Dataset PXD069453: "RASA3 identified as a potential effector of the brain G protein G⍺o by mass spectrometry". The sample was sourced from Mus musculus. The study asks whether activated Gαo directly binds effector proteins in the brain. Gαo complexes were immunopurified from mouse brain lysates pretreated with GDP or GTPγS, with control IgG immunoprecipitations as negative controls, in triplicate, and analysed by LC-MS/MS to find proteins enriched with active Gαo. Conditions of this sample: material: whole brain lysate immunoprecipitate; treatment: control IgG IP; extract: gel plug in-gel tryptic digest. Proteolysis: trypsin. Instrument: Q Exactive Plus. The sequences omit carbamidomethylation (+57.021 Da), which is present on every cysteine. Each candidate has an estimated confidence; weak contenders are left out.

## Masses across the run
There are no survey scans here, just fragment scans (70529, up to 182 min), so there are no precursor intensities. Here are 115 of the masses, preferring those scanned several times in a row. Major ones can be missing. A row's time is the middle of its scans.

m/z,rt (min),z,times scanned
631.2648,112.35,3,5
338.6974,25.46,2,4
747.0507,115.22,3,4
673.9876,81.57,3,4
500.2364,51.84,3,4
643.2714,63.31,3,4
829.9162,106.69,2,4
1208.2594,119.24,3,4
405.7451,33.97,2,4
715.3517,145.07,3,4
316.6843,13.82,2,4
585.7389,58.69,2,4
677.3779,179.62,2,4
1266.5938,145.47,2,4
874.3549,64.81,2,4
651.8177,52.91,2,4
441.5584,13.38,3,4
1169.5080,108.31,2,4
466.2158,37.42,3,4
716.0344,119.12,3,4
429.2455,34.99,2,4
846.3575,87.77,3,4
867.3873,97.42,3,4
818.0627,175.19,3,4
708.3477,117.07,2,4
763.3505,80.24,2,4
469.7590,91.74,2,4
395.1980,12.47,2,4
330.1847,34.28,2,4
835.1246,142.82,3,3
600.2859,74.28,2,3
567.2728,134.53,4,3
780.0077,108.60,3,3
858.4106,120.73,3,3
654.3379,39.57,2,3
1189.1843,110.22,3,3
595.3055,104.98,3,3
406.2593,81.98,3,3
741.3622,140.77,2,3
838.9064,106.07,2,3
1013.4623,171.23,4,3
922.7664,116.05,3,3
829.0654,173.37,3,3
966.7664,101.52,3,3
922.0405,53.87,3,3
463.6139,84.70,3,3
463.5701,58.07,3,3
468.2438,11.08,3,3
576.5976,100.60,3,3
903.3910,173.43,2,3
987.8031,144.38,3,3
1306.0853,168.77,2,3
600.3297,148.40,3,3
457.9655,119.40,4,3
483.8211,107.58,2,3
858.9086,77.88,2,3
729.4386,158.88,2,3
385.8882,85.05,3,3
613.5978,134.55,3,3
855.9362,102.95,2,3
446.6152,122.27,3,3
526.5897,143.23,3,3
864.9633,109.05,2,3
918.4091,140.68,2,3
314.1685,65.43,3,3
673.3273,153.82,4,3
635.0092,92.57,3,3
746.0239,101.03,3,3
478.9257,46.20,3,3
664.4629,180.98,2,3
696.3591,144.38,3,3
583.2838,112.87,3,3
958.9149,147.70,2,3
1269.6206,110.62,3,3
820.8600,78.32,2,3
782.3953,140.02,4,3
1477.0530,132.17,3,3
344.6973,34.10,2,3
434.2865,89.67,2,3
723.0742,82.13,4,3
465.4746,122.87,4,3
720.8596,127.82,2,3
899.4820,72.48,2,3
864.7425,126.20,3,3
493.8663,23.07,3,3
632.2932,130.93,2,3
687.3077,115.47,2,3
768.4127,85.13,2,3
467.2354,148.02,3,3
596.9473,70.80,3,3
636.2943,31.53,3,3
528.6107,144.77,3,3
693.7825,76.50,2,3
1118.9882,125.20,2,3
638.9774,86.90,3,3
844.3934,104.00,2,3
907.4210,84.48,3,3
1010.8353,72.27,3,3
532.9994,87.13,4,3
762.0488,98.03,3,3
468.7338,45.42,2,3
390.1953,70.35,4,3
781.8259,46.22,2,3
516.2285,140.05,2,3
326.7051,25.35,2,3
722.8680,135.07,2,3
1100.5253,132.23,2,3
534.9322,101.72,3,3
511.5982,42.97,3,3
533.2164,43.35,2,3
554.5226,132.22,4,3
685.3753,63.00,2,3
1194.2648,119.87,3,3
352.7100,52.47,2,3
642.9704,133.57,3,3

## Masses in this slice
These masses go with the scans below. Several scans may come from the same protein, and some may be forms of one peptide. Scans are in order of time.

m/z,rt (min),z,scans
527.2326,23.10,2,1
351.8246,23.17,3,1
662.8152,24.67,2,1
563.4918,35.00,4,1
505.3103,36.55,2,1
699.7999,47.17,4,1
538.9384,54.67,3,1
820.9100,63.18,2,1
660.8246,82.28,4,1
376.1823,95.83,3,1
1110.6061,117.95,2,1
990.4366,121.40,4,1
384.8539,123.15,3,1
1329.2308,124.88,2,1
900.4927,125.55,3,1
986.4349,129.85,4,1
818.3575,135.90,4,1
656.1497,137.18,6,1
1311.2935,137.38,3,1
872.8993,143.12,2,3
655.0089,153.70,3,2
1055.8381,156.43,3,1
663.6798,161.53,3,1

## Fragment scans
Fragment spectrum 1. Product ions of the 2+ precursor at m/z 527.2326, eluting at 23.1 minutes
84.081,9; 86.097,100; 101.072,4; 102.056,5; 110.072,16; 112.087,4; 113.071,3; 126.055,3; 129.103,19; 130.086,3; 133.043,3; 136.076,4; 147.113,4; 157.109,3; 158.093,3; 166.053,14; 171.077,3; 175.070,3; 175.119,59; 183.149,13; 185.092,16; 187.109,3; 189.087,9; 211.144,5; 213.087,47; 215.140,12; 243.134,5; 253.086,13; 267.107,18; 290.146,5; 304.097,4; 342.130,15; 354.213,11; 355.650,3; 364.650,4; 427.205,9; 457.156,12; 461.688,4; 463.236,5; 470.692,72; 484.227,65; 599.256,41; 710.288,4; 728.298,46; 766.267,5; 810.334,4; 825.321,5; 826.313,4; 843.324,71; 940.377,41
Interpreted peaks: y1 175.119, y2 290.146, y3 427.205, y4 484.227, y5 599.256, y6 728.298, y6^2 364.650, y7 843.324, y8 940.377, y8^2 470.692, b2 211.144, y1-18 157.109, y1-17 158.093, y6-18 710.288, y6-18^2 355.650, y7-18 825.321, y8-18^2 461.688, a2 183.149, internal PD-28 185.092, internal PD 213.087, internal PDE 342.130, internal PDEN[Deamidated] 457.156, immonium L/I 86.097, immonium E 102.056, immonium H 110.072, immonium R-17 112.087
Interpretation: IPDEN[Deamidated]GHDR
Confidence in the match: near certain
Not ruled out: n/a

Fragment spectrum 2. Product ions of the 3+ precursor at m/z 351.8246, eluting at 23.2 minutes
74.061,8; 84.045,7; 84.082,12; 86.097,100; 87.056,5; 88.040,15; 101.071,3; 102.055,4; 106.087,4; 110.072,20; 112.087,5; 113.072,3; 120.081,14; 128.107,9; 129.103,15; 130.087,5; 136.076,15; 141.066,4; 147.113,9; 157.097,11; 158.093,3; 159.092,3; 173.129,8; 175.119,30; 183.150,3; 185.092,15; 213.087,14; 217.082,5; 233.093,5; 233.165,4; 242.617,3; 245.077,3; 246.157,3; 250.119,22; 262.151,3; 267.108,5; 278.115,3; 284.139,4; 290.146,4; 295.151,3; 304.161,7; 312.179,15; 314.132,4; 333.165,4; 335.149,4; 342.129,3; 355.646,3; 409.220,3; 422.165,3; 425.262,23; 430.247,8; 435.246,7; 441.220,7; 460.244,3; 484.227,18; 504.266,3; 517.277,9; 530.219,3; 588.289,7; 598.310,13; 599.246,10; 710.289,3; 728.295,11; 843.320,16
Same neutral mass as scan 1, at another charge and at about the same time. Recurring here: scan 1's y1, y2, y4, y6 and y7.
Interpreted peaks: y1 175.119, y2 290.146, y4 484.227, y4^2 242.617, y6 728.295, y7 843.320, y7^2 422.165, y8^3 314.132, y1-17 158.093, y6-18 710.289, y6-18^2 355.646, a2 183.150, internal PDE 342.129, immonium E-18 84.045, immonium L/I 86.097, immonium D 88.040, immonium E 102.055, immonium H 110.072, immonium R-17 112.087
Interpretation: IPDEN[Deamidated]GHDR
Confidence in the match: near certain
Not ruled out: n/a

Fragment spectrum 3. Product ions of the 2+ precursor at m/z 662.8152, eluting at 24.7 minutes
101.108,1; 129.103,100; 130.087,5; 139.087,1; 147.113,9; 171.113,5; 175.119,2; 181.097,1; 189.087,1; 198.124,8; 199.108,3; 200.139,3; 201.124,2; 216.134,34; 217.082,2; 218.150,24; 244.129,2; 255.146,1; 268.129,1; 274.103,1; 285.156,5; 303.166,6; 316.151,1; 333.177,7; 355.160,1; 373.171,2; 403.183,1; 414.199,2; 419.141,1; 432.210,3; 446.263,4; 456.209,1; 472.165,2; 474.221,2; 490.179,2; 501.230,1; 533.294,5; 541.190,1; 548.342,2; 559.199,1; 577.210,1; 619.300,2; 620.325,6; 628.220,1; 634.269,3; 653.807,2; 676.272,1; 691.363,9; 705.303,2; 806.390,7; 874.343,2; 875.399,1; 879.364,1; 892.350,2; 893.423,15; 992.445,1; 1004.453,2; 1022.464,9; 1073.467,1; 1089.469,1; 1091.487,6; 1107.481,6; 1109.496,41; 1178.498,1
Interpreted peaks: y1 147.113, y2 218.150, y3 333.177, y4 446.263, y5 533.294, y6 620.325, y7 691.363, y8 806.390, y9 893.423, y10 1022.464, y11 1109.496, y12^2 619.300, b2 216.134, b3 303.166, b4 432.210, b6 634.269, b7 705.303, b9 879.364, b11 1107.481, y1-18 129.103, y1-17 130.087, y2-18 200.139, y2-17 201.124, y3-17 316.151, y10-18 1004.453, y11-18 1091.487, b2-18 198.124, b2-17 199.108, b3-18 285.156, b4-18 414.199, b5-18 501.230, b11-18 1089.469, p-18^2 653.807, internal SE-28 189.087, internal SE 217.082, internal SDA 274.103, internal SSLD 403.183, internal SESD 419.141, immonium K 101.108
Interpretation: SKSESDASSLDAK
Confidence in the match: near certain
Not ruled out: n/a

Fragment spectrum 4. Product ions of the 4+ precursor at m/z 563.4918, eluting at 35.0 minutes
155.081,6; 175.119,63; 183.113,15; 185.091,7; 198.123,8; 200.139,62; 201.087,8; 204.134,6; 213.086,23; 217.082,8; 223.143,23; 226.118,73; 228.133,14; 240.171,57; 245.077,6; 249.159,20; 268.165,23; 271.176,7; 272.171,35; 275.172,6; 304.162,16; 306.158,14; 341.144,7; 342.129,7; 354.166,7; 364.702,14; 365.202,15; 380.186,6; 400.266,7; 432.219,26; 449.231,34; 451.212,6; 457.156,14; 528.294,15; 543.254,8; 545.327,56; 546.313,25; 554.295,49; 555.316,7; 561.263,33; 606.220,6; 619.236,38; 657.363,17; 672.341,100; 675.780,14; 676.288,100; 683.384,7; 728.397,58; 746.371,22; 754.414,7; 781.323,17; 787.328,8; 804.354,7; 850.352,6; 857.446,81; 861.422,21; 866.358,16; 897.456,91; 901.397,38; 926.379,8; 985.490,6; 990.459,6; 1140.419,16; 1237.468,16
Interpreted peaks: y1 175.119, y2 304.162, y3 432.219, y4 561.263, y5 676.288, y6 804.354, y7 901.397, b12^2 675.780, y4-18 543.254, y6-17 787.328, internal DPQ 341.144, internal PDE 342.129, internal PDEN[Deamidated] 457.156
Interpretation: IPDEN[Deamidated]GHDRAEDPQDEQER
Confidence in the match: very likely
Not ruled out: n/a

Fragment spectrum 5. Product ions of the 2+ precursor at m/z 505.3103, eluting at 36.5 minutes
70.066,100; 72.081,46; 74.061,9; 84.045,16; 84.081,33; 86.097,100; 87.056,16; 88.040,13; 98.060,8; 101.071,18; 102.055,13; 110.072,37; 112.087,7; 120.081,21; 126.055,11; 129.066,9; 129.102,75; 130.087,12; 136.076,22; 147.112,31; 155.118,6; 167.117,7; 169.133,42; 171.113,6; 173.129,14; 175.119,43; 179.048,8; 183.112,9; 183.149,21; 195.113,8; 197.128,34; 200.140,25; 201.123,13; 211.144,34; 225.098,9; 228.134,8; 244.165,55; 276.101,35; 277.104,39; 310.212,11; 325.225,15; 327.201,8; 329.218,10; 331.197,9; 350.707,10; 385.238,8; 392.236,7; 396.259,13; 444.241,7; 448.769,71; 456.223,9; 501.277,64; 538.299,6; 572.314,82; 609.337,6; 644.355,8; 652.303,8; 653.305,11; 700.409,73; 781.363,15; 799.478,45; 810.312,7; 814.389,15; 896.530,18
Interpreted peaks: y1 175.119, y4 501.277, y5 572.314, y6 700.409, y6^2 350.707, y7 799.478, y8 896.530, y8^2 448.769, b2 211.144, b3 310.212, a2 183.149, internal PV-28 169.133, internal PV 197.128, internal KA 200.140, internal PVK 325.225, internal PVKA 396.259, immonium P 70.066, immonium V 72.081, immonium T 74.061, immonium Q-17 84.045, immonium K-17 84.081, immonium L/I 86.097, immonium Q 101.071, immonium R-17 112.087
Interpretation: IPVKAPTQR
Confidence in the match: near certain
Not ruled out: n/a

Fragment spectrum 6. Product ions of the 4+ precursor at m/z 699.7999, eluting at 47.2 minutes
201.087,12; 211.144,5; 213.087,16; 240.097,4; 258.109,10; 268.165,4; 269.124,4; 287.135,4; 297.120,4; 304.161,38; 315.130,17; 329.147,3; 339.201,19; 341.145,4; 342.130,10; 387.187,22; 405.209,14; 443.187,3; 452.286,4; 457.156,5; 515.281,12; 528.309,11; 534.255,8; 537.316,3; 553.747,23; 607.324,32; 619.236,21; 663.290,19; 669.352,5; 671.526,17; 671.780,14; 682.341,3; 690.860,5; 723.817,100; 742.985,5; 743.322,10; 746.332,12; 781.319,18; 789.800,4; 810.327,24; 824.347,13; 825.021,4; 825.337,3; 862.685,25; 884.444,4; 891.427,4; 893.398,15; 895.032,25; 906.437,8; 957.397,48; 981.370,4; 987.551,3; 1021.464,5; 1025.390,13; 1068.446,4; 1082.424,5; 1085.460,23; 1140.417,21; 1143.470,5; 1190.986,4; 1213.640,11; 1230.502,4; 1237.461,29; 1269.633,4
Interpreted peaks: y2 304.161, y11^2 723.817, y12^2 781.319, y17^2 1085.460, y18^3 742.985, y20^3 824.347, y21^3 862.685, y22^3 895.032, y22^4 671.526, b2 211.144, b10^2 553.747, y2-17 287.135, internal DPQ 341.145, internal PDE 342.130, internal PDEN[Deamidated] 457.156, y22^4+i 671.780, y18^3+i 743.322
Interpretation: IPDEN[Deamidated]GHDRAEDPQDEQERMEER
Confidence in the match: likely
Not ruled out: n/a

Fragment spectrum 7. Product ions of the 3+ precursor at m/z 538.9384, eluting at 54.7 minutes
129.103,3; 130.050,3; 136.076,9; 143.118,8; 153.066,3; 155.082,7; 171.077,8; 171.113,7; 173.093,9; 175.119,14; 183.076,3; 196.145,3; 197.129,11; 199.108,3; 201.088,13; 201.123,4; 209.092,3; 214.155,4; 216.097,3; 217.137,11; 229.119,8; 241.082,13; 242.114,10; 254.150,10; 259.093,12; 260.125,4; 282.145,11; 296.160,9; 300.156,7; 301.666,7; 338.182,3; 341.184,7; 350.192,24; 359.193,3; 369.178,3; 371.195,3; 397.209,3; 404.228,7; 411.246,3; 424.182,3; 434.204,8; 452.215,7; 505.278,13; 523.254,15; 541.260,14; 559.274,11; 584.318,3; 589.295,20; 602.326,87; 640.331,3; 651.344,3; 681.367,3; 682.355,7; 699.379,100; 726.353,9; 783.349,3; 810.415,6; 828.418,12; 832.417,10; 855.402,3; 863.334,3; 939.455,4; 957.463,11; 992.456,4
Interpreted peaks: y1 175.119, y3 404.228, y4 505.278, y5 602.326, y5^2 301.666, y6 699.379, y6^2 350.192, y7 828.418, y8 957.463, b2 201.088, b3 300.156, b6 559.274, y5-18 584.318, y6-18 681.367, y6-17 682.355, y6-18^2 341.184, y7-18 810.415, y8-18 939.455, b2-18 183.076, b3-18 282.145, b4-18 369.178, b6-18 541.260, b7-18 640.331, a2 173.093, internal AV-28 143.118, internal AV 171.113, internal PT 199.108, internal VE-28 201.123, internal VE 229.119, internal EE-18 241.082, internal STA-18 242.114, internal EE 259.093, internal STA 260.125, internal PPT 296.160, internal AVST 359.193, internal PPTT 397.209
Interpretation: EAVSTAVEEPPTTQR
Confidence in the match: near certain
Not ruled out: n/a

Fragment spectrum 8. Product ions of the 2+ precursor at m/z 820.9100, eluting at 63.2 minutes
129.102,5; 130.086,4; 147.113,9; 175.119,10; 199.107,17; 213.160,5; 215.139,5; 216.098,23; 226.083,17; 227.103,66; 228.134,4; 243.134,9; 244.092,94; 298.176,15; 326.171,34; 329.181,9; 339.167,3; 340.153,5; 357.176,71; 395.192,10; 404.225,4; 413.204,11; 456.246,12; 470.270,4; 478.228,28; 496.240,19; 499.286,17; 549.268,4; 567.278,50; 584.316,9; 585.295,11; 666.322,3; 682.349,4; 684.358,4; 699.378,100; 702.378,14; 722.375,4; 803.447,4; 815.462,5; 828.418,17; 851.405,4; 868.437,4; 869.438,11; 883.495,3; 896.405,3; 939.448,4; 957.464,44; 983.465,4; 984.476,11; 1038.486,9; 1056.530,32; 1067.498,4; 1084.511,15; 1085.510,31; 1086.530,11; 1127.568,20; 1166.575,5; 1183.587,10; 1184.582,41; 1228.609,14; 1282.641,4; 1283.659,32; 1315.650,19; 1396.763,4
Against scan 7, the neutral mass is about 26.01 Da heavier. Shared peaks include that scan's y1, y3, y6, y7 and y8. Moved by the same mass: that scan's b2 to 227.103, b3 to 326.171.
Interpreted peaks: y1 175.119, y3 404.225, y6 699.378, y7 828.418, y8 957.464, y9 1056.530, y10 1127.568, y11 1228.609, y12 1315.650, b2 227.103, b3 326.171, b4 413.204, b7 684.358, y5-18 584.316, y6-17 682.349, y8-18 939.448, b4-18 395.192, b5-18 496.240, b6-18 567.278, a2 199.107, a3 298.176
Interpretation: [Delta:H(2)C(2)]-EAVSTAVEEPPTTQR
Confidence in the match: very likely
Not ruled out: n/a

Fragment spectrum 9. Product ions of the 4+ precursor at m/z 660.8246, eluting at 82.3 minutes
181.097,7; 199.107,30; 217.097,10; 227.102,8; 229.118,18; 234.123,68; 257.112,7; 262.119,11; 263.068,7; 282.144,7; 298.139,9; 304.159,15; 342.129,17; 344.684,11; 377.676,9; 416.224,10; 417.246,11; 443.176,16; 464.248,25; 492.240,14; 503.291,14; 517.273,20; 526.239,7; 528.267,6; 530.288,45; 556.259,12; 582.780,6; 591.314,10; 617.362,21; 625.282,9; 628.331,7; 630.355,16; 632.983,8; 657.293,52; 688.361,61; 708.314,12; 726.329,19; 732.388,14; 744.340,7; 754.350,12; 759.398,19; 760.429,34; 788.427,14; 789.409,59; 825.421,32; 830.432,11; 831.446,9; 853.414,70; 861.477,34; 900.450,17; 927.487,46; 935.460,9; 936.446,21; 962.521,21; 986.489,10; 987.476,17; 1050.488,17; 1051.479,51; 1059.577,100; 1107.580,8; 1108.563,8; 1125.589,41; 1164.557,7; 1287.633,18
Interpreted peaks: y2 304.159, y4 492.240, y5 591.314, y6 688.361, y6^2 344.684, y7 789.409, y11 1287.633, y16^2 900.450, y17^3 632.983, b2 199.107, b4 443.176, b5 556.259, b7 744.340, b2-18 181.097, b6-18 625.282, b7-18 726.329, b16-18^2 853.414, a5 528.267, internal PED 342.129
Interpretation: TPEDISTPPEGTKPCLQTPVTSER
Confidence in the match: very likely
Not ruled out: n/a
Apparently also in the isolation window: RAGEQDPVPTPAELTSPGR/3 at m/z 660.00, with y4 416.224, y5 517.273, y6 630.355, b6 657.293, b7 754.350, y7 759.398, y8 830.432, y9 927.487, y11 1125.589

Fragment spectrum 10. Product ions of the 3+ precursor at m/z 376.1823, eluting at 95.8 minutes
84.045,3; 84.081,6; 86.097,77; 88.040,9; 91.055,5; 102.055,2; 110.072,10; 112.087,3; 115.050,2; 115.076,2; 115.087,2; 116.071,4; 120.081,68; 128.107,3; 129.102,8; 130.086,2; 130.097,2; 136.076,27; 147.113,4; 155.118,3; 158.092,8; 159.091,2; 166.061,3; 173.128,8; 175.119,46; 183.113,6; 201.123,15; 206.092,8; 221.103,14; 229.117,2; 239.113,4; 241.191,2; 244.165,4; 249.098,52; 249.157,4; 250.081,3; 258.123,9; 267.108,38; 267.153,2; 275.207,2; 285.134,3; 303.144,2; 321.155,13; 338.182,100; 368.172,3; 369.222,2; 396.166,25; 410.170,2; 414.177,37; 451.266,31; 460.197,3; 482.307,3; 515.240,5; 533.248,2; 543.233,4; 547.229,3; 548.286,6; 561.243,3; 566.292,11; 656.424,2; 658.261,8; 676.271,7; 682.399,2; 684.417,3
Interpreted peaks: y1 175.119, y2 338.182, y3 451.266, y4 566.292, b2 267.108, b3 414.177, b4 561.243, b5 676.271, y1-17 158.092, y2-17 321.155, y4-18 548.286, b2-18 249.098, b3-18 396.166, b4-18 543.233, b5-18 658.261, a1 102.055, a2 239.113, a4 533.248, internal DL-28 201.123, internal DL 229.117, internal HF 285.134, internal FFD 410.170, internal HFFD 547.229, immonium E-18 84.045, immonium L/I 86.097, immonium D 88.040, immonium H 110.072, immonium R-17 112.087, immonium F 120.081, immonium Y 136.076
Interpretation: EHFFDLYR
Confidence in the match: near certain
Not ruled out: n/a

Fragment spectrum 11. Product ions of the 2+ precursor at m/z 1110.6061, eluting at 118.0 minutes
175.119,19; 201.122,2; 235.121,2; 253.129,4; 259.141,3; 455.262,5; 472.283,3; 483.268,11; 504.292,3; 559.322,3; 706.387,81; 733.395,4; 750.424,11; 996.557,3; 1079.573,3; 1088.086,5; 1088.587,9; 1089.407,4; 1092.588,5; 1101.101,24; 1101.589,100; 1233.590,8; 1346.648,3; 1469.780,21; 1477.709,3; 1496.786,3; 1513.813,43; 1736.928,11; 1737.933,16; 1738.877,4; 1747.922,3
Interpreted peaks: y1 175.119, y4 472.283, y5 559.322, y6 706.387, y14 1469.780, y17 1736.928, b4 483.268, b7 750.424, b15 1513.813, b17 1747.922, y2-17 259.141, y4-17 455.262, b7-17 733.395, b15-17 1496.786, p-18^2 1101.101, p-17^2 1101.589, internal VT 201.122, y17+i 1737.933
Interpretation: QTPRPAVPGPVGQLDFSPVTR selected as M+1
Confidence in the match: very likely
Not ruled out: n/a

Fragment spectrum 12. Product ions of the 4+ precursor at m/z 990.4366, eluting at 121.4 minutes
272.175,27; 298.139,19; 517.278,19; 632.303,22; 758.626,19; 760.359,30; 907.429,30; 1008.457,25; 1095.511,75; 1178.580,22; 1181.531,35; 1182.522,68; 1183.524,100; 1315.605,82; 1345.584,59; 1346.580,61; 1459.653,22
Interpreted peaks: y4 517.278, y5 632.303, y6 760.359, y7 907.429, y9 1095.511, y11 1315.605
Interpretation: EQEASKESESSDHPPM[Oxidation]VSEEDISVGYSTFQDCLPK
Confidence in the match: toss-up
Not ruled out: n/a

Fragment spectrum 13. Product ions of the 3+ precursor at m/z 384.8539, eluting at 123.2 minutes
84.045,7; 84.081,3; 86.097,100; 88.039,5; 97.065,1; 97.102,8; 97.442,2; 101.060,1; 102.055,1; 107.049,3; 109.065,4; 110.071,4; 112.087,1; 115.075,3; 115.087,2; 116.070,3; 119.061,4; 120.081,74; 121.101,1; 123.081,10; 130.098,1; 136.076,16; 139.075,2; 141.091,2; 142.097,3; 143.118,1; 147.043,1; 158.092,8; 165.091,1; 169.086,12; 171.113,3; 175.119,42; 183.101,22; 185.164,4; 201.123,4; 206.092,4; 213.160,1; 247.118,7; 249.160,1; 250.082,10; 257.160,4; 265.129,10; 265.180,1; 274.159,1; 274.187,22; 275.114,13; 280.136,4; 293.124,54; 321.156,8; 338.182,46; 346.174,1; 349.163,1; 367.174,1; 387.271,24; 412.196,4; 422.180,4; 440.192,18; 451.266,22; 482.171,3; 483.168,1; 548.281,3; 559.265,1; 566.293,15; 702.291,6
Relative to scan 10, this peptide measures about 26.01 Da heavier. The peaks in common include that scan's y1, y2, y3 and y4. Moved by the same mass: that scan's b2 to 293.124, b3 to 440.192, b5 to 702.291.
Interpreted peaks: y1 175.119, y2 338.182, y3 451.266, y4 566.293, b2 293.124, b3 440.192, b5 702.291, y1-17 158.092, y2-17 321.156, y4-18 548.281, b2-18 275.114, b3-18 422.180, a2 265.129, a3 412.196, immonium E-18 84.045, immonium L/I 86.097, immonium D 88.039, immonium E 102.055, immonium H 110.071, immonium R-17 112.087, immonium F 120.081, immonium Y 136.076
Interpretation: [Delta:H(2)C(2)]-EHFFDLYR
Confidence in the match: likely
Not ruled out: n/a

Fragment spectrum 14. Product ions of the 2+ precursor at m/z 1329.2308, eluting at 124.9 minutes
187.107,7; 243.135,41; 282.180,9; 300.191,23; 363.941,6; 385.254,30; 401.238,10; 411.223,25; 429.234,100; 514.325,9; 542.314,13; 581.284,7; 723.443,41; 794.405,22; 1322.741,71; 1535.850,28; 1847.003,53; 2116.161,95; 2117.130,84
Interpreted peaks: y3 385.254, y6 723.443, y12 1322.741, y14 1535.850, y17 1847.003, y20 2116.161, b2 187.107, b3 300.191, b4 429.234, b5 542.314, b3-18 282.180, b4-18 411.223, a4 401.238, a5 514.325, internal IE 243.135
Interpretation: SVIEIPTAPVDNVPSAESKPQIPIR
Confidence in the match: very likely
Not ruled out: n/a

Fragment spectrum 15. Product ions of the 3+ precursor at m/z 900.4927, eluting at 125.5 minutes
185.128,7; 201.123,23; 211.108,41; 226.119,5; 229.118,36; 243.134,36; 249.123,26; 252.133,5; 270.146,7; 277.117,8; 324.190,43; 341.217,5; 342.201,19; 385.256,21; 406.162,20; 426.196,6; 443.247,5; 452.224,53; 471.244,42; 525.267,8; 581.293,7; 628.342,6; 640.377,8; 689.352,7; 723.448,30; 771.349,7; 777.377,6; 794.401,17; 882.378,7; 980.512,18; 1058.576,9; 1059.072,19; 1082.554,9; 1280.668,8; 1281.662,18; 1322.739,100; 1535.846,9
Interpreted peaks: y3 385.256, y6 723.448, y12 1322.739, y14 1535.846, y20^2 1058.576, b2 229.118, b3 342.201, b4 471.244, b2-18 211.108, b3-18 324.190, a2 201.123, a4 443.247, internal PQ 226.119, internal IE 243.134, internal PTA-18 252.133, internal PTA 270.146, internal PVDN 426.196, internal PVDNV 525.267, internal PTAPVD 581.293, y20^2+i 1059.072
Interpretation: [Acetyl]-SVIEIPTAPVDNVPSAESKPQIPIR
Confidence in the match: toss-up
Not ruled out: n/a

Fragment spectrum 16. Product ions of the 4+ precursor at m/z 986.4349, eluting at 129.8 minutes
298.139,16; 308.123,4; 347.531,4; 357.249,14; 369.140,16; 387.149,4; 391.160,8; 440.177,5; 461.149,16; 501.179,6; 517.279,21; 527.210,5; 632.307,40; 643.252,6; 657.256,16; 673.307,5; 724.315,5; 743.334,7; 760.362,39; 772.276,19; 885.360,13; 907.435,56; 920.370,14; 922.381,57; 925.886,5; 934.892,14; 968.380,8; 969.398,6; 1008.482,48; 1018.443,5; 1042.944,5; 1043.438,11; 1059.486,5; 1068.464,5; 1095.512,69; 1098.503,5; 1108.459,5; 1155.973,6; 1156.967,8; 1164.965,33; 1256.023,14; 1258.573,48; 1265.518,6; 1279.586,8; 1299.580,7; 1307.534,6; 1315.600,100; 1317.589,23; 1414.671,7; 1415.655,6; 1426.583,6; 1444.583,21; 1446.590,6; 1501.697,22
Interpreted peaks: y3 357.249, y4 517.279, y5 632.307, y6 760.362, y7 907.435, y8 1008.482, y9 1095.512, y10 1258.573, y11 1315.600, y12 1414.671, y13 1501.697, b3 387.149, b6 673.307, b9 1018.443, b12 1307.534, b13 1444.583, b16^2 885.360, b17^2 934.892, b19^2 1042.944, b21^2 1164.965, y6-17 743.334, b3-18 369.140, b4-18 440.177, b5-18 527.210, b13-18 1426.583, b17-18^2 925.886, b18-18^2 969.398, b21-18^2 1155.973, b23-18^2 1256.023, internal GYS 308.123, internal FQD 391.160, internal SEED 461.149, b19^2+i 1043.438
Interpretation: EQEASKESESSDHPPMVSEEDISVGYSTFQDCLPK
Confidence in the match: near certain
Not ruled out: n/a

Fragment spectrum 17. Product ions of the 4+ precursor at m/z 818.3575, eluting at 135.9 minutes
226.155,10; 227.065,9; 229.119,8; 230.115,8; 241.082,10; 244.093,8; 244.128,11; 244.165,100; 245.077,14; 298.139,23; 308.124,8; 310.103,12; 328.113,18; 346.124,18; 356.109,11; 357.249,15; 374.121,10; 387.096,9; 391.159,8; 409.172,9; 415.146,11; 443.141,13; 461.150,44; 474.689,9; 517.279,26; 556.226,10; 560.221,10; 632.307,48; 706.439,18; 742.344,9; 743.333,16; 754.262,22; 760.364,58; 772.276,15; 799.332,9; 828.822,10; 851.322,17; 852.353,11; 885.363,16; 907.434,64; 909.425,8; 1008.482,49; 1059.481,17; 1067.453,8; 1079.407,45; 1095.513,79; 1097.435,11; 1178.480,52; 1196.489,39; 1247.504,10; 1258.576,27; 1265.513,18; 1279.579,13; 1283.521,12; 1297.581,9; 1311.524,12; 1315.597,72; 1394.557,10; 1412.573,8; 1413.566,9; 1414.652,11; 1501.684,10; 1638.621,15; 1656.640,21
Relative to scan 16, the neutral mass is about 672.31 Da lighter. Recurring here: scan 16's y4, y5, y6, y7, y8, y9, y10 and y11. Shifted by that mass, divided by the ion's charge: scan 16's b9 to 346.124 (b3 here), b13 to 772.276 (b7 here), b21^2 to 828.822 (b15^2 here).
Interpreted peaks: y2 244.165, y3 357.249, y4 517.279, y5 632.307, y6 760.364, y7 907.434, y8 1008.482, y9 1095.513, y10 1258.576, y11 1315.597, b3 346.124, b7 772.276, b11 1196.489, b12 1283.521, b13 1412.573, b15 1656.640, b15^2 828.822, b16^2 885.363, y2-18 226.155, y6-17 743.333, y11-18 1297.581, b3-18 328.113, b4-18 415.146, b7-18 754.262, b8-18 851.322, b9-18^2 474.689, b10-18 1079.407, b11-18 1178.480, b12-18 1265.513, b13-18 1394.557, b15-18 1638.621, internal ED-18 227.065, internal DI 229.119, internal QD 244.093, internal SVG 244.128, internal ED 245.077, internal GYS 308.124, internal EED-18 356.109, internal EED 374.121, internal FQD 391.159, internal GYST 409.172, internal SEED 461.150, b13+i 1413.566
Interpretation: ESESSDHPPMVSEEDISVGYSTFQDCLPK
Confidence in the match: near certain
Not ruled out: n/a

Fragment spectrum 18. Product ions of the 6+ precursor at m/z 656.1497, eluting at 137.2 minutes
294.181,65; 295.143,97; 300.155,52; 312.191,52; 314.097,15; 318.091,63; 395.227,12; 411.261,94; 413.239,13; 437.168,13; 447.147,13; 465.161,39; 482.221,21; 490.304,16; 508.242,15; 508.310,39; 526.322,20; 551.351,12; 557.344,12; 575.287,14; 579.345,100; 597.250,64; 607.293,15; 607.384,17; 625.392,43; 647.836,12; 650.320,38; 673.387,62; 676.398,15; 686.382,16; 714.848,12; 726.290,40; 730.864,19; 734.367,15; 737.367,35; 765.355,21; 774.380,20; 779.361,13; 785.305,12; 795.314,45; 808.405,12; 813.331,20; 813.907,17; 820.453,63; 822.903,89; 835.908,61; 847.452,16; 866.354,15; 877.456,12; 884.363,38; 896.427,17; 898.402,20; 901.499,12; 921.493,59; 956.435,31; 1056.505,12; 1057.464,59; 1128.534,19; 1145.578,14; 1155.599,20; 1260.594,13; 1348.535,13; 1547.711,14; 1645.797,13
Interpreted peaks: y6 557.344, y7 686.382, y9 901.499, y11 1145.578, y12 1260.594, y14^2 730.864, y15^2 774.380, y16^2 822.903, b3 312.191, b4 413.239, b5 526.322, b6 625.392, y16-18^2 813.907, b3-18 294.181, b4-18 395.227, b5-18 508.310, b6-18 607.384, internal SDD 318.091, internal PTLV 411.261, internal FSDD 465.161, internal PPSAE 482.221, internal PTLVPA 579.345, internal PPSAED 597.250
Interpretation: TLPTLVPAPPSAEDESAFSDDFPSSLDEDSKEGGAKPK
Confidence in the match: very likely
Not ruled out: n/a

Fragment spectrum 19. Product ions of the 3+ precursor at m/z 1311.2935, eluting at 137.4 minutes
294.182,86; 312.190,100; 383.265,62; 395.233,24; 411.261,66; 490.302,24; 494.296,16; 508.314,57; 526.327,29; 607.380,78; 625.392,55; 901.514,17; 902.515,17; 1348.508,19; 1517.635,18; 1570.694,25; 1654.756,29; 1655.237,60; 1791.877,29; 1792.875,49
Same neutral mass as scan 18, at another charge and at about the same time. Recurring here: scan 18's b3, b5, b6 and y9.
Interpreted peaks: y9 901.514, y17 1791.877, b3 312.190, b5 526.327, b6 625.392, b3-18 294.182, b4-18 395.233, b5-18 508.314, b6-18 607.380, internal PTLV 411.261, y9+i 902.515, y17+i 1792.875
Interpretation: TLPTLVPAPPSAEDESAFSDDFPSSLDEDSKEGGAKPK
Confidence in the match: toss-up
Not ruled out: n/a

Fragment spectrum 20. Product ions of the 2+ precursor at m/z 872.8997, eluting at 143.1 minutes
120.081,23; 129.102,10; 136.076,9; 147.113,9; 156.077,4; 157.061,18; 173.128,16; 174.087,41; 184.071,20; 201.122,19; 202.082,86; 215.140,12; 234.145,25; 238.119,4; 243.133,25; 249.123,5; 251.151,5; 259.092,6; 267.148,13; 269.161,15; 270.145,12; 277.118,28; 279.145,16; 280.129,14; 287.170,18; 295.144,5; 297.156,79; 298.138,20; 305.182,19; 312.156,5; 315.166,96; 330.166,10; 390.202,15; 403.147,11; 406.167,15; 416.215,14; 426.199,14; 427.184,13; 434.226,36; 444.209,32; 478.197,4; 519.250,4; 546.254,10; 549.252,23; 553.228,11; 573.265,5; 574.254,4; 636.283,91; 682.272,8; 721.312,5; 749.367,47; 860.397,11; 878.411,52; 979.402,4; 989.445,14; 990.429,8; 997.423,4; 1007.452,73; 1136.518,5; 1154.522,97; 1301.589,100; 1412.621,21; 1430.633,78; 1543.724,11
Interpreted peaks: y1 147.113, y2 234.145, y3 305.182, y4 434.226, y5 549.252, y6 636.283, y7 749.367, y8 878.411, y9 1007.452, y10 1154.522, y11 1301.589, y12 1430.633, y13 1543.724, b2 202.082, b3 315.166, b4 444.209, y1-18 129.102, y4-18 416.215, y8-18 860.397, y9-18 989.445, y9-17 990.429, y10-18 1136.518, y12-18 1412.621, b2-18 184.071, b3-18 297.156, b3-17 298.138, b4-18 426.199, b4-17 427.184, b5-18 573.265, b5-17 574.254, b8-17 979.402, a2 174.087, a3 287.170, internal SI-28 173.128, internal SI 201.122, internal IE-28 215.140, internal IE 243.133, internal EF-28 249.123, internal EE 259.092, internal FF-28 267.148, internal EF 277.118, internal FF 295.144, internal SIE-18 312.156, internal SIE 330.166, internal IEF 390.202, internal SDEA 403.147, internal EFFE 553.228, immonium F 120.081
Interpretation: NSIEFFEEISDEASK
Confidence in the match: near certain
Not ruled out: n/a

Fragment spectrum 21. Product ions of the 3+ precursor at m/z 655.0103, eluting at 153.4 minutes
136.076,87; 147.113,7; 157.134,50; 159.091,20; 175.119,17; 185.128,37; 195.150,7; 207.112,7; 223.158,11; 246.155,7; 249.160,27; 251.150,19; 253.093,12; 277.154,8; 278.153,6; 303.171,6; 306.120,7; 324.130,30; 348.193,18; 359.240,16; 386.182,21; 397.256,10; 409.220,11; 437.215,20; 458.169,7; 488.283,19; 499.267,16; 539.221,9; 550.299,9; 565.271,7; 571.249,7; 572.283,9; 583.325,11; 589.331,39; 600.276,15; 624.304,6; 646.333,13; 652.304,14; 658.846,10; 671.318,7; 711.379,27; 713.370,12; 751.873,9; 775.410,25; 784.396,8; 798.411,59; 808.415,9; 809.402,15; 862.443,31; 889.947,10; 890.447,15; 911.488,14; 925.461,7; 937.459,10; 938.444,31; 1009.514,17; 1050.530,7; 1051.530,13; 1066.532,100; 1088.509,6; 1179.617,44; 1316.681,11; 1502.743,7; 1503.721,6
Interpreted peaks: y1 175.119, y2 246.155, y3 359.240, y4 488.283, y5 589.331, y6 775.410, y7 862.443, y8 1009.514, y9 1066.532, y10 1179.617, y11 1316.681, y11^2 658.846, y13 1502.743, y13^2 751.873, y14^2 808.415, y15^2 889.947, y16^2 925.461, b2 185.128, b3 348.193, b7 784.396, a2 157.134, internal HL-28 223.158, internal YI-28 249.160, internal HL 251.150, internal DH 253.093, internal YI 277.154, internal ADH 324.130, internal IADH 437.215, immonium Y 136.076, immonium W 159.091, y15^2+i 890.447
Interpretation: LAYIADHLGFSWTELAR
Confidence in the match: near certain
Not ruled out: n/a

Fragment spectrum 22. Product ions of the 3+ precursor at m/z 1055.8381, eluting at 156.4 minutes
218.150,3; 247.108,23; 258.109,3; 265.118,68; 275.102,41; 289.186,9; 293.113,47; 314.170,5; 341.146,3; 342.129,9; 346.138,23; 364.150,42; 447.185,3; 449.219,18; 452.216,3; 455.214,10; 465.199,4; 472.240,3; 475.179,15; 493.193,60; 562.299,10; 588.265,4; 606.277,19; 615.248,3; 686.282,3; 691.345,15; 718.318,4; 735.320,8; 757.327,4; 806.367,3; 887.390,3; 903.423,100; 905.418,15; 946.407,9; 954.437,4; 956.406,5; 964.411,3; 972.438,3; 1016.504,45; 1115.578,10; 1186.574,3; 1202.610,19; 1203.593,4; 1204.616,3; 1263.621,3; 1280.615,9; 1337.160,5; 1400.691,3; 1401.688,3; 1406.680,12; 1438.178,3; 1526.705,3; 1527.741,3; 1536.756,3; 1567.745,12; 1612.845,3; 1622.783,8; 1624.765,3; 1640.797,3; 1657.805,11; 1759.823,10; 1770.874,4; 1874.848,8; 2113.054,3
Interpreted peaks: y2 218.150, y3 289.186, y4 449.219, y5 562.299, y6 691.345, y7 806.367, y8 903.423, y8^2 452.216, y9 1016.504, y10 1115.578, y11 1202.610, y15 1622.783, y17 1874.848, y23^2 1280.615, y24^2 1337.160, y25^2 1401.688, b2 293.113, b3 364.150, b4 493.193, b5 606.277, b6 735.320, b12 1406.680, b15 1759.823, b2-18 275.102, b3-18 346.138, b4-18 475.179, b5-18 588.265, b8-18 946.407, b13-17 1526.705, a2 265.118, a4 465.199, internal EQ 258.109, internal AEI 314.170, internal PDE 342.129, internal LPDE 455.214, internal IEQT 472.240, internal PDELC 615.248, internal PDELCA 686.282
Interpretation: [Acetyl]-SYAEIEQTITLDHSEGFSVLPDELCAAK
Confidence in the match: very likely
Not ruled out: n/a

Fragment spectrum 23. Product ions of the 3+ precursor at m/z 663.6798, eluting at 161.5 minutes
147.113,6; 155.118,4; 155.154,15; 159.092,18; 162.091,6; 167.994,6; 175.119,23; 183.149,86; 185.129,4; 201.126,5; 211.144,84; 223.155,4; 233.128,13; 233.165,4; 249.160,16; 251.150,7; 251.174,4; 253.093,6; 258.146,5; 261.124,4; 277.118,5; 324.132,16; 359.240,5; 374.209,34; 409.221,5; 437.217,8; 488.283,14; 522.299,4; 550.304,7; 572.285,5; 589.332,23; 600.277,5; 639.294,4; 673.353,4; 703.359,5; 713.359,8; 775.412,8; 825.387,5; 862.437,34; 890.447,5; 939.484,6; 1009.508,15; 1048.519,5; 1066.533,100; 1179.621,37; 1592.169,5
Relative to scan 21, this peptide measures about 26.01 Da heavier. The peaks in common include that scan's y3, y4, y5, y6, y7, y8, y9 and y10. Shifted by that mass: scan 21's b3 to 374.209.
Interpreted peaks: y1 175.119, y3 359.240, y4 488.283, y5 589.332, y6 775.412, y7 862.437, y8 1009.508, y9 1066.533, y10 1179.621, b2 211.144, b3 374.209, b6 673.353, y9-18 1048.519, a2 183.149, internal IA 185.129, internal HL-28 223.155, internal HL 251.150, internal DH 253.093, internal ADH 324.132, internal IADH 437.217, immonium W 159.092
Interpretation: [Delta:H(2)C(2)]-LAYIADHLGFSWTELAR
Confidence in the match: very likely
Not ruled out: n/a

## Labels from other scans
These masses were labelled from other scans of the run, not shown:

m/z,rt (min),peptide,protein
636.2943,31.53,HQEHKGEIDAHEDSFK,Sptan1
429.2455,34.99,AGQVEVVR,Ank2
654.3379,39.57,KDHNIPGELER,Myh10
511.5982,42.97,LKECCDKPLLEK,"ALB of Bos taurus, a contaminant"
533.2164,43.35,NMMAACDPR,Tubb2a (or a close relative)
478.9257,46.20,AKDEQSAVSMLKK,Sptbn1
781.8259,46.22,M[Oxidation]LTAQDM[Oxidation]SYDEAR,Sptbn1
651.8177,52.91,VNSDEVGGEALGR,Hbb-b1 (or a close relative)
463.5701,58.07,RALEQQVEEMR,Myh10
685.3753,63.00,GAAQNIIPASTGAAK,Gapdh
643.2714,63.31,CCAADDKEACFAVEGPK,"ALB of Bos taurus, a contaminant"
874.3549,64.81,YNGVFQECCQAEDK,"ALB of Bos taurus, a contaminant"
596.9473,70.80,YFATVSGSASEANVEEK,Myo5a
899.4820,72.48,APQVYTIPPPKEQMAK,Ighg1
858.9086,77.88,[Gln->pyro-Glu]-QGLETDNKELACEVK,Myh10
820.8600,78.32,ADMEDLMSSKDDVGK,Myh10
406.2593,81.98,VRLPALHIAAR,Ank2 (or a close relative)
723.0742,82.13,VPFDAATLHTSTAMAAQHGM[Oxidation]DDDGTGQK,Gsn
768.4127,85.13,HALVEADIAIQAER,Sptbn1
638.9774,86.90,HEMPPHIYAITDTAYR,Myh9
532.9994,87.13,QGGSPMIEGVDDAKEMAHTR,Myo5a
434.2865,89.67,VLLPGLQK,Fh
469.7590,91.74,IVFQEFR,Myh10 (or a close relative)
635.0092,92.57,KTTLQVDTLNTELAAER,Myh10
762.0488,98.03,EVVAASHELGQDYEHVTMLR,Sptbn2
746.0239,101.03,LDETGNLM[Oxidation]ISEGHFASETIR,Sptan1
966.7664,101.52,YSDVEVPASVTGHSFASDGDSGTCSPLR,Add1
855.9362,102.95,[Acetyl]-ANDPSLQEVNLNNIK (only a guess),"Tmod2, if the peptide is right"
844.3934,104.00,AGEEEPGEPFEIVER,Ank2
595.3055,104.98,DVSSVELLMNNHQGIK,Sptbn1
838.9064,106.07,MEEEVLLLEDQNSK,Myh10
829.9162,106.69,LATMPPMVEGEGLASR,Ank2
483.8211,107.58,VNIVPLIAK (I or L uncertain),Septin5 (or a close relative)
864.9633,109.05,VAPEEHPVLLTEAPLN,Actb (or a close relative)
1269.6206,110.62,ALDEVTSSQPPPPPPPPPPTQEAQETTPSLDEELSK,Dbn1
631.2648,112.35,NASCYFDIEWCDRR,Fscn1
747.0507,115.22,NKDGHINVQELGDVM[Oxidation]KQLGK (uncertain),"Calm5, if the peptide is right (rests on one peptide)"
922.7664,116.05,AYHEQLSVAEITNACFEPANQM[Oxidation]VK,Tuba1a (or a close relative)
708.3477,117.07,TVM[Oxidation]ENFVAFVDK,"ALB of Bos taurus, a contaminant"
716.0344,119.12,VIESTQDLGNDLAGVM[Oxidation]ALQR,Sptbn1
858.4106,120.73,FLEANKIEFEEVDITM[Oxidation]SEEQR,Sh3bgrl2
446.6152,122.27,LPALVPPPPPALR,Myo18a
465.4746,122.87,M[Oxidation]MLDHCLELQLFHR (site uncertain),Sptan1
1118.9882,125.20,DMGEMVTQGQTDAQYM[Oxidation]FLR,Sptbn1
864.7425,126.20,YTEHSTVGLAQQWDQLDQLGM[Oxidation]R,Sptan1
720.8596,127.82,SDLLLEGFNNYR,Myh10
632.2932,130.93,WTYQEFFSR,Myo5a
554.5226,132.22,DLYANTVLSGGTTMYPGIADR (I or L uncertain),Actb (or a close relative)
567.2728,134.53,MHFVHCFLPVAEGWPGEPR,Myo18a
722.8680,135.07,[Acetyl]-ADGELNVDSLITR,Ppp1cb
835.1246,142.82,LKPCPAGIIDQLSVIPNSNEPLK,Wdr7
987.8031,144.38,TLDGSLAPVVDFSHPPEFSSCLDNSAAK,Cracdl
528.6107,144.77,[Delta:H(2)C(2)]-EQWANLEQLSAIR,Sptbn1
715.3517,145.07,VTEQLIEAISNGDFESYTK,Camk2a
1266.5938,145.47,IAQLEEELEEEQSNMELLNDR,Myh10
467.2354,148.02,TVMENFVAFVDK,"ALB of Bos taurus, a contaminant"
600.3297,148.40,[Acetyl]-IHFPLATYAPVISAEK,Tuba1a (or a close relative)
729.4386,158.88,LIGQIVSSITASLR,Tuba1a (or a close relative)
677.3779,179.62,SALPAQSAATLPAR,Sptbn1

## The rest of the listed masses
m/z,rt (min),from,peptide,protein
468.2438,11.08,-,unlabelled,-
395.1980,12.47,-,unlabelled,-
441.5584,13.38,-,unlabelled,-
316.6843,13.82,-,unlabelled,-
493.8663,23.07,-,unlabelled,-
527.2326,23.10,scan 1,IPDEN[Deamidated]GHDR,Ank2
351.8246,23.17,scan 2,IPDEN[Deamidated]GHDR,Ank2
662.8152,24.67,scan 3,SKSESDASSLDAK,Ank2
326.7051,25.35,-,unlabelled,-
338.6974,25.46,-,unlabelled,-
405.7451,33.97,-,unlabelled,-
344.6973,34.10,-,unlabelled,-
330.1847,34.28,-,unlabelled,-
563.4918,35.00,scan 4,IPDEN[Deamidated]GHDRAEDPQDEQER,Ank2
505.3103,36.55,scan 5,IPVKAPTQR,Ank2
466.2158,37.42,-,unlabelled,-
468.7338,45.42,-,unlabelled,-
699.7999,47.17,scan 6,IPDEN[Deamidated]GHDRAEDPQDEQERMEER (uncertain),"Ank2, if the peptide is right"
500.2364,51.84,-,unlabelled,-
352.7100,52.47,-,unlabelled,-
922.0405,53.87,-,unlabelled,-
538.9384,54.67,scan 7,EAVSTAVEEPPTTQR,Ank2
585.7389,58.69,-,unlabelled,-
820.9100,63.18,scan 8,[Delta:H(2)C(2)]-EAVSTAVEEPPTTQR,Ank2
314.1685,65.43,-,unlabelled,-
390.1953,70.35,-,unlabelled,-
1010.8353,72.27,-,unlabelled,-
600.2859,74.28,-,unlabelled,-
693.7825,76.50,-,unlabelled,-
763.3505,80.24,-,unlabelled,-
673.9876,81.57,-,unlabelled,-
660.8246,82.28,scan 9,TPEDISTPPEGTKPCLQTPVTSER,Ank2
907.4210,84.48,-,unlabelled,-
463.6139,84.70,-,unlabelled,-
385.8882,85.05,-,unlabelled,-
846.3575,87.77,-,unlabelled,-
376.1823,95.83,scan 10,EHFFDLYR,Ank2
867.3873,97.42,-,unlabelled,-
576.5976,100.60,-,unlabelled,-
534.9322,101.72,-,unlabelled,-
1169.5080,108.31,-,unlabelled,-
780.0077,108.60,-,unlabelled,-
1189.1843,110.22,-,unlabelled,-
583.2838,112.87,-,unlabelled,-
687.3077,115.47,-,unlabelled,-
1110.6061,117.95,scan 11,QTPRPAVPGPVGQLDFSPVTR selected as M+1,Ank2
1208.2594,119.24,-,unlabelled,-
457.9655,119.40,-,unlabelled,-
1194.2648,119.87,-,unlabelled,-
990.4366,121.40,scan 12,EQEASKESESSDHPPM[Oxidation]VSEEDISVGYSTFQDCLPK (uncertain),"Ank2, if the peptide is right"
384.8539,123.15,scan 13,[Delta:H(2)C(2)]-EHFFDLYR (uncertain),"Ank2, if the peptide is right"
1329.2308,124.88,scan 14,SVIEIPTAPVDNVPSAESKPQIPIR,Ank2
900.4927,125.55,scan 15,[Acetyl]-SVIEIPTAPVDNVPSAESKPQIPIR (only a guess),"Ank2, if the peptide is right"
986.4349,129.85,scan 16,EQEASKESESSDHPPMVSEEDISVGYSTFQDCLPK,Ank2
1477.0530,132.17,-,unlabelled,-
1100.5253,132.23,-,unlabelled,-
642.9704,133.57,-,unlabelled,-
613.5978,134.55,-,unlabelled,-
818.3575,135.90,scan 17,ESESSDHPPMVSEEDISVGYSTFQDCLPK,Ank2
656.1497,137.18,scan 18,TLPTLVPAPPSAEDESAFSDDFPSSLDEDSKEGGAKPK,Ank2
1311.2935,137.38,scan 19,TLPTLVPAPPSAEDESAFSDDFPSSLDEDSKEGGAKPK (uncertain),"Ank2, if the peptide is right"
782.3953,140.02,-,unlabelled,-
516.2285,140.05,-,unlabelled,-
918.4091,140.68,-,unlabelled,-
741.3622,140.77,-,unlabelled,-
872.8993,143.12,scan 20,NSIEFFEEISDEASK,Ank2
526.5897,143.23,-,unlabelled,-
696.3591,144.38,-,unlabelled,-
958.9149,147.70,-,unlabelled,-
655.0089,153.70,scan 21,LAYIADHLGFSWTELAR,Ank2
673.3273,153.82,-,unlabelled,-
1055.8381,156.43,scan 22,[Acetyl]-SYAEIEQTITLDHSEGFSVLPDELCAAK,Ank2
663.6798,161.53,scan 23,[Delta:H(2)C(2)]-LAYIADHLGFSWTELAR,Ank2
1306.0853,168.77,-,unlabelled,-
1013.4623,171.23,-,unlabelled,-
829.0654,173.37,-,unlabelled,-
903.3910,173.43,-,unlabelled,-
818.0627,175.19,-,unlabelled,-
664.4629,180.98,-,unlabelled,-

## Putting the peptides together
- Scans 1, 2, 3, 4, 5, 7, 8, 9, 10, 11, 14, 16, 17, 18, 20, 21, 22 and 23: 15 peptides of Ankyrin-2 (Ank2, Q8C8R3). These scans cover residues 3173-3187, 3196-3216, 3236-3298, 3301-3309, 3341-3353, 3418-3440, 3503-3521, 3526-3542, 3616-3643, 3647-3681 and 3739-3762 of its 3898 residues. Scans 6, 12, 13, 15 and 19 may belong here too.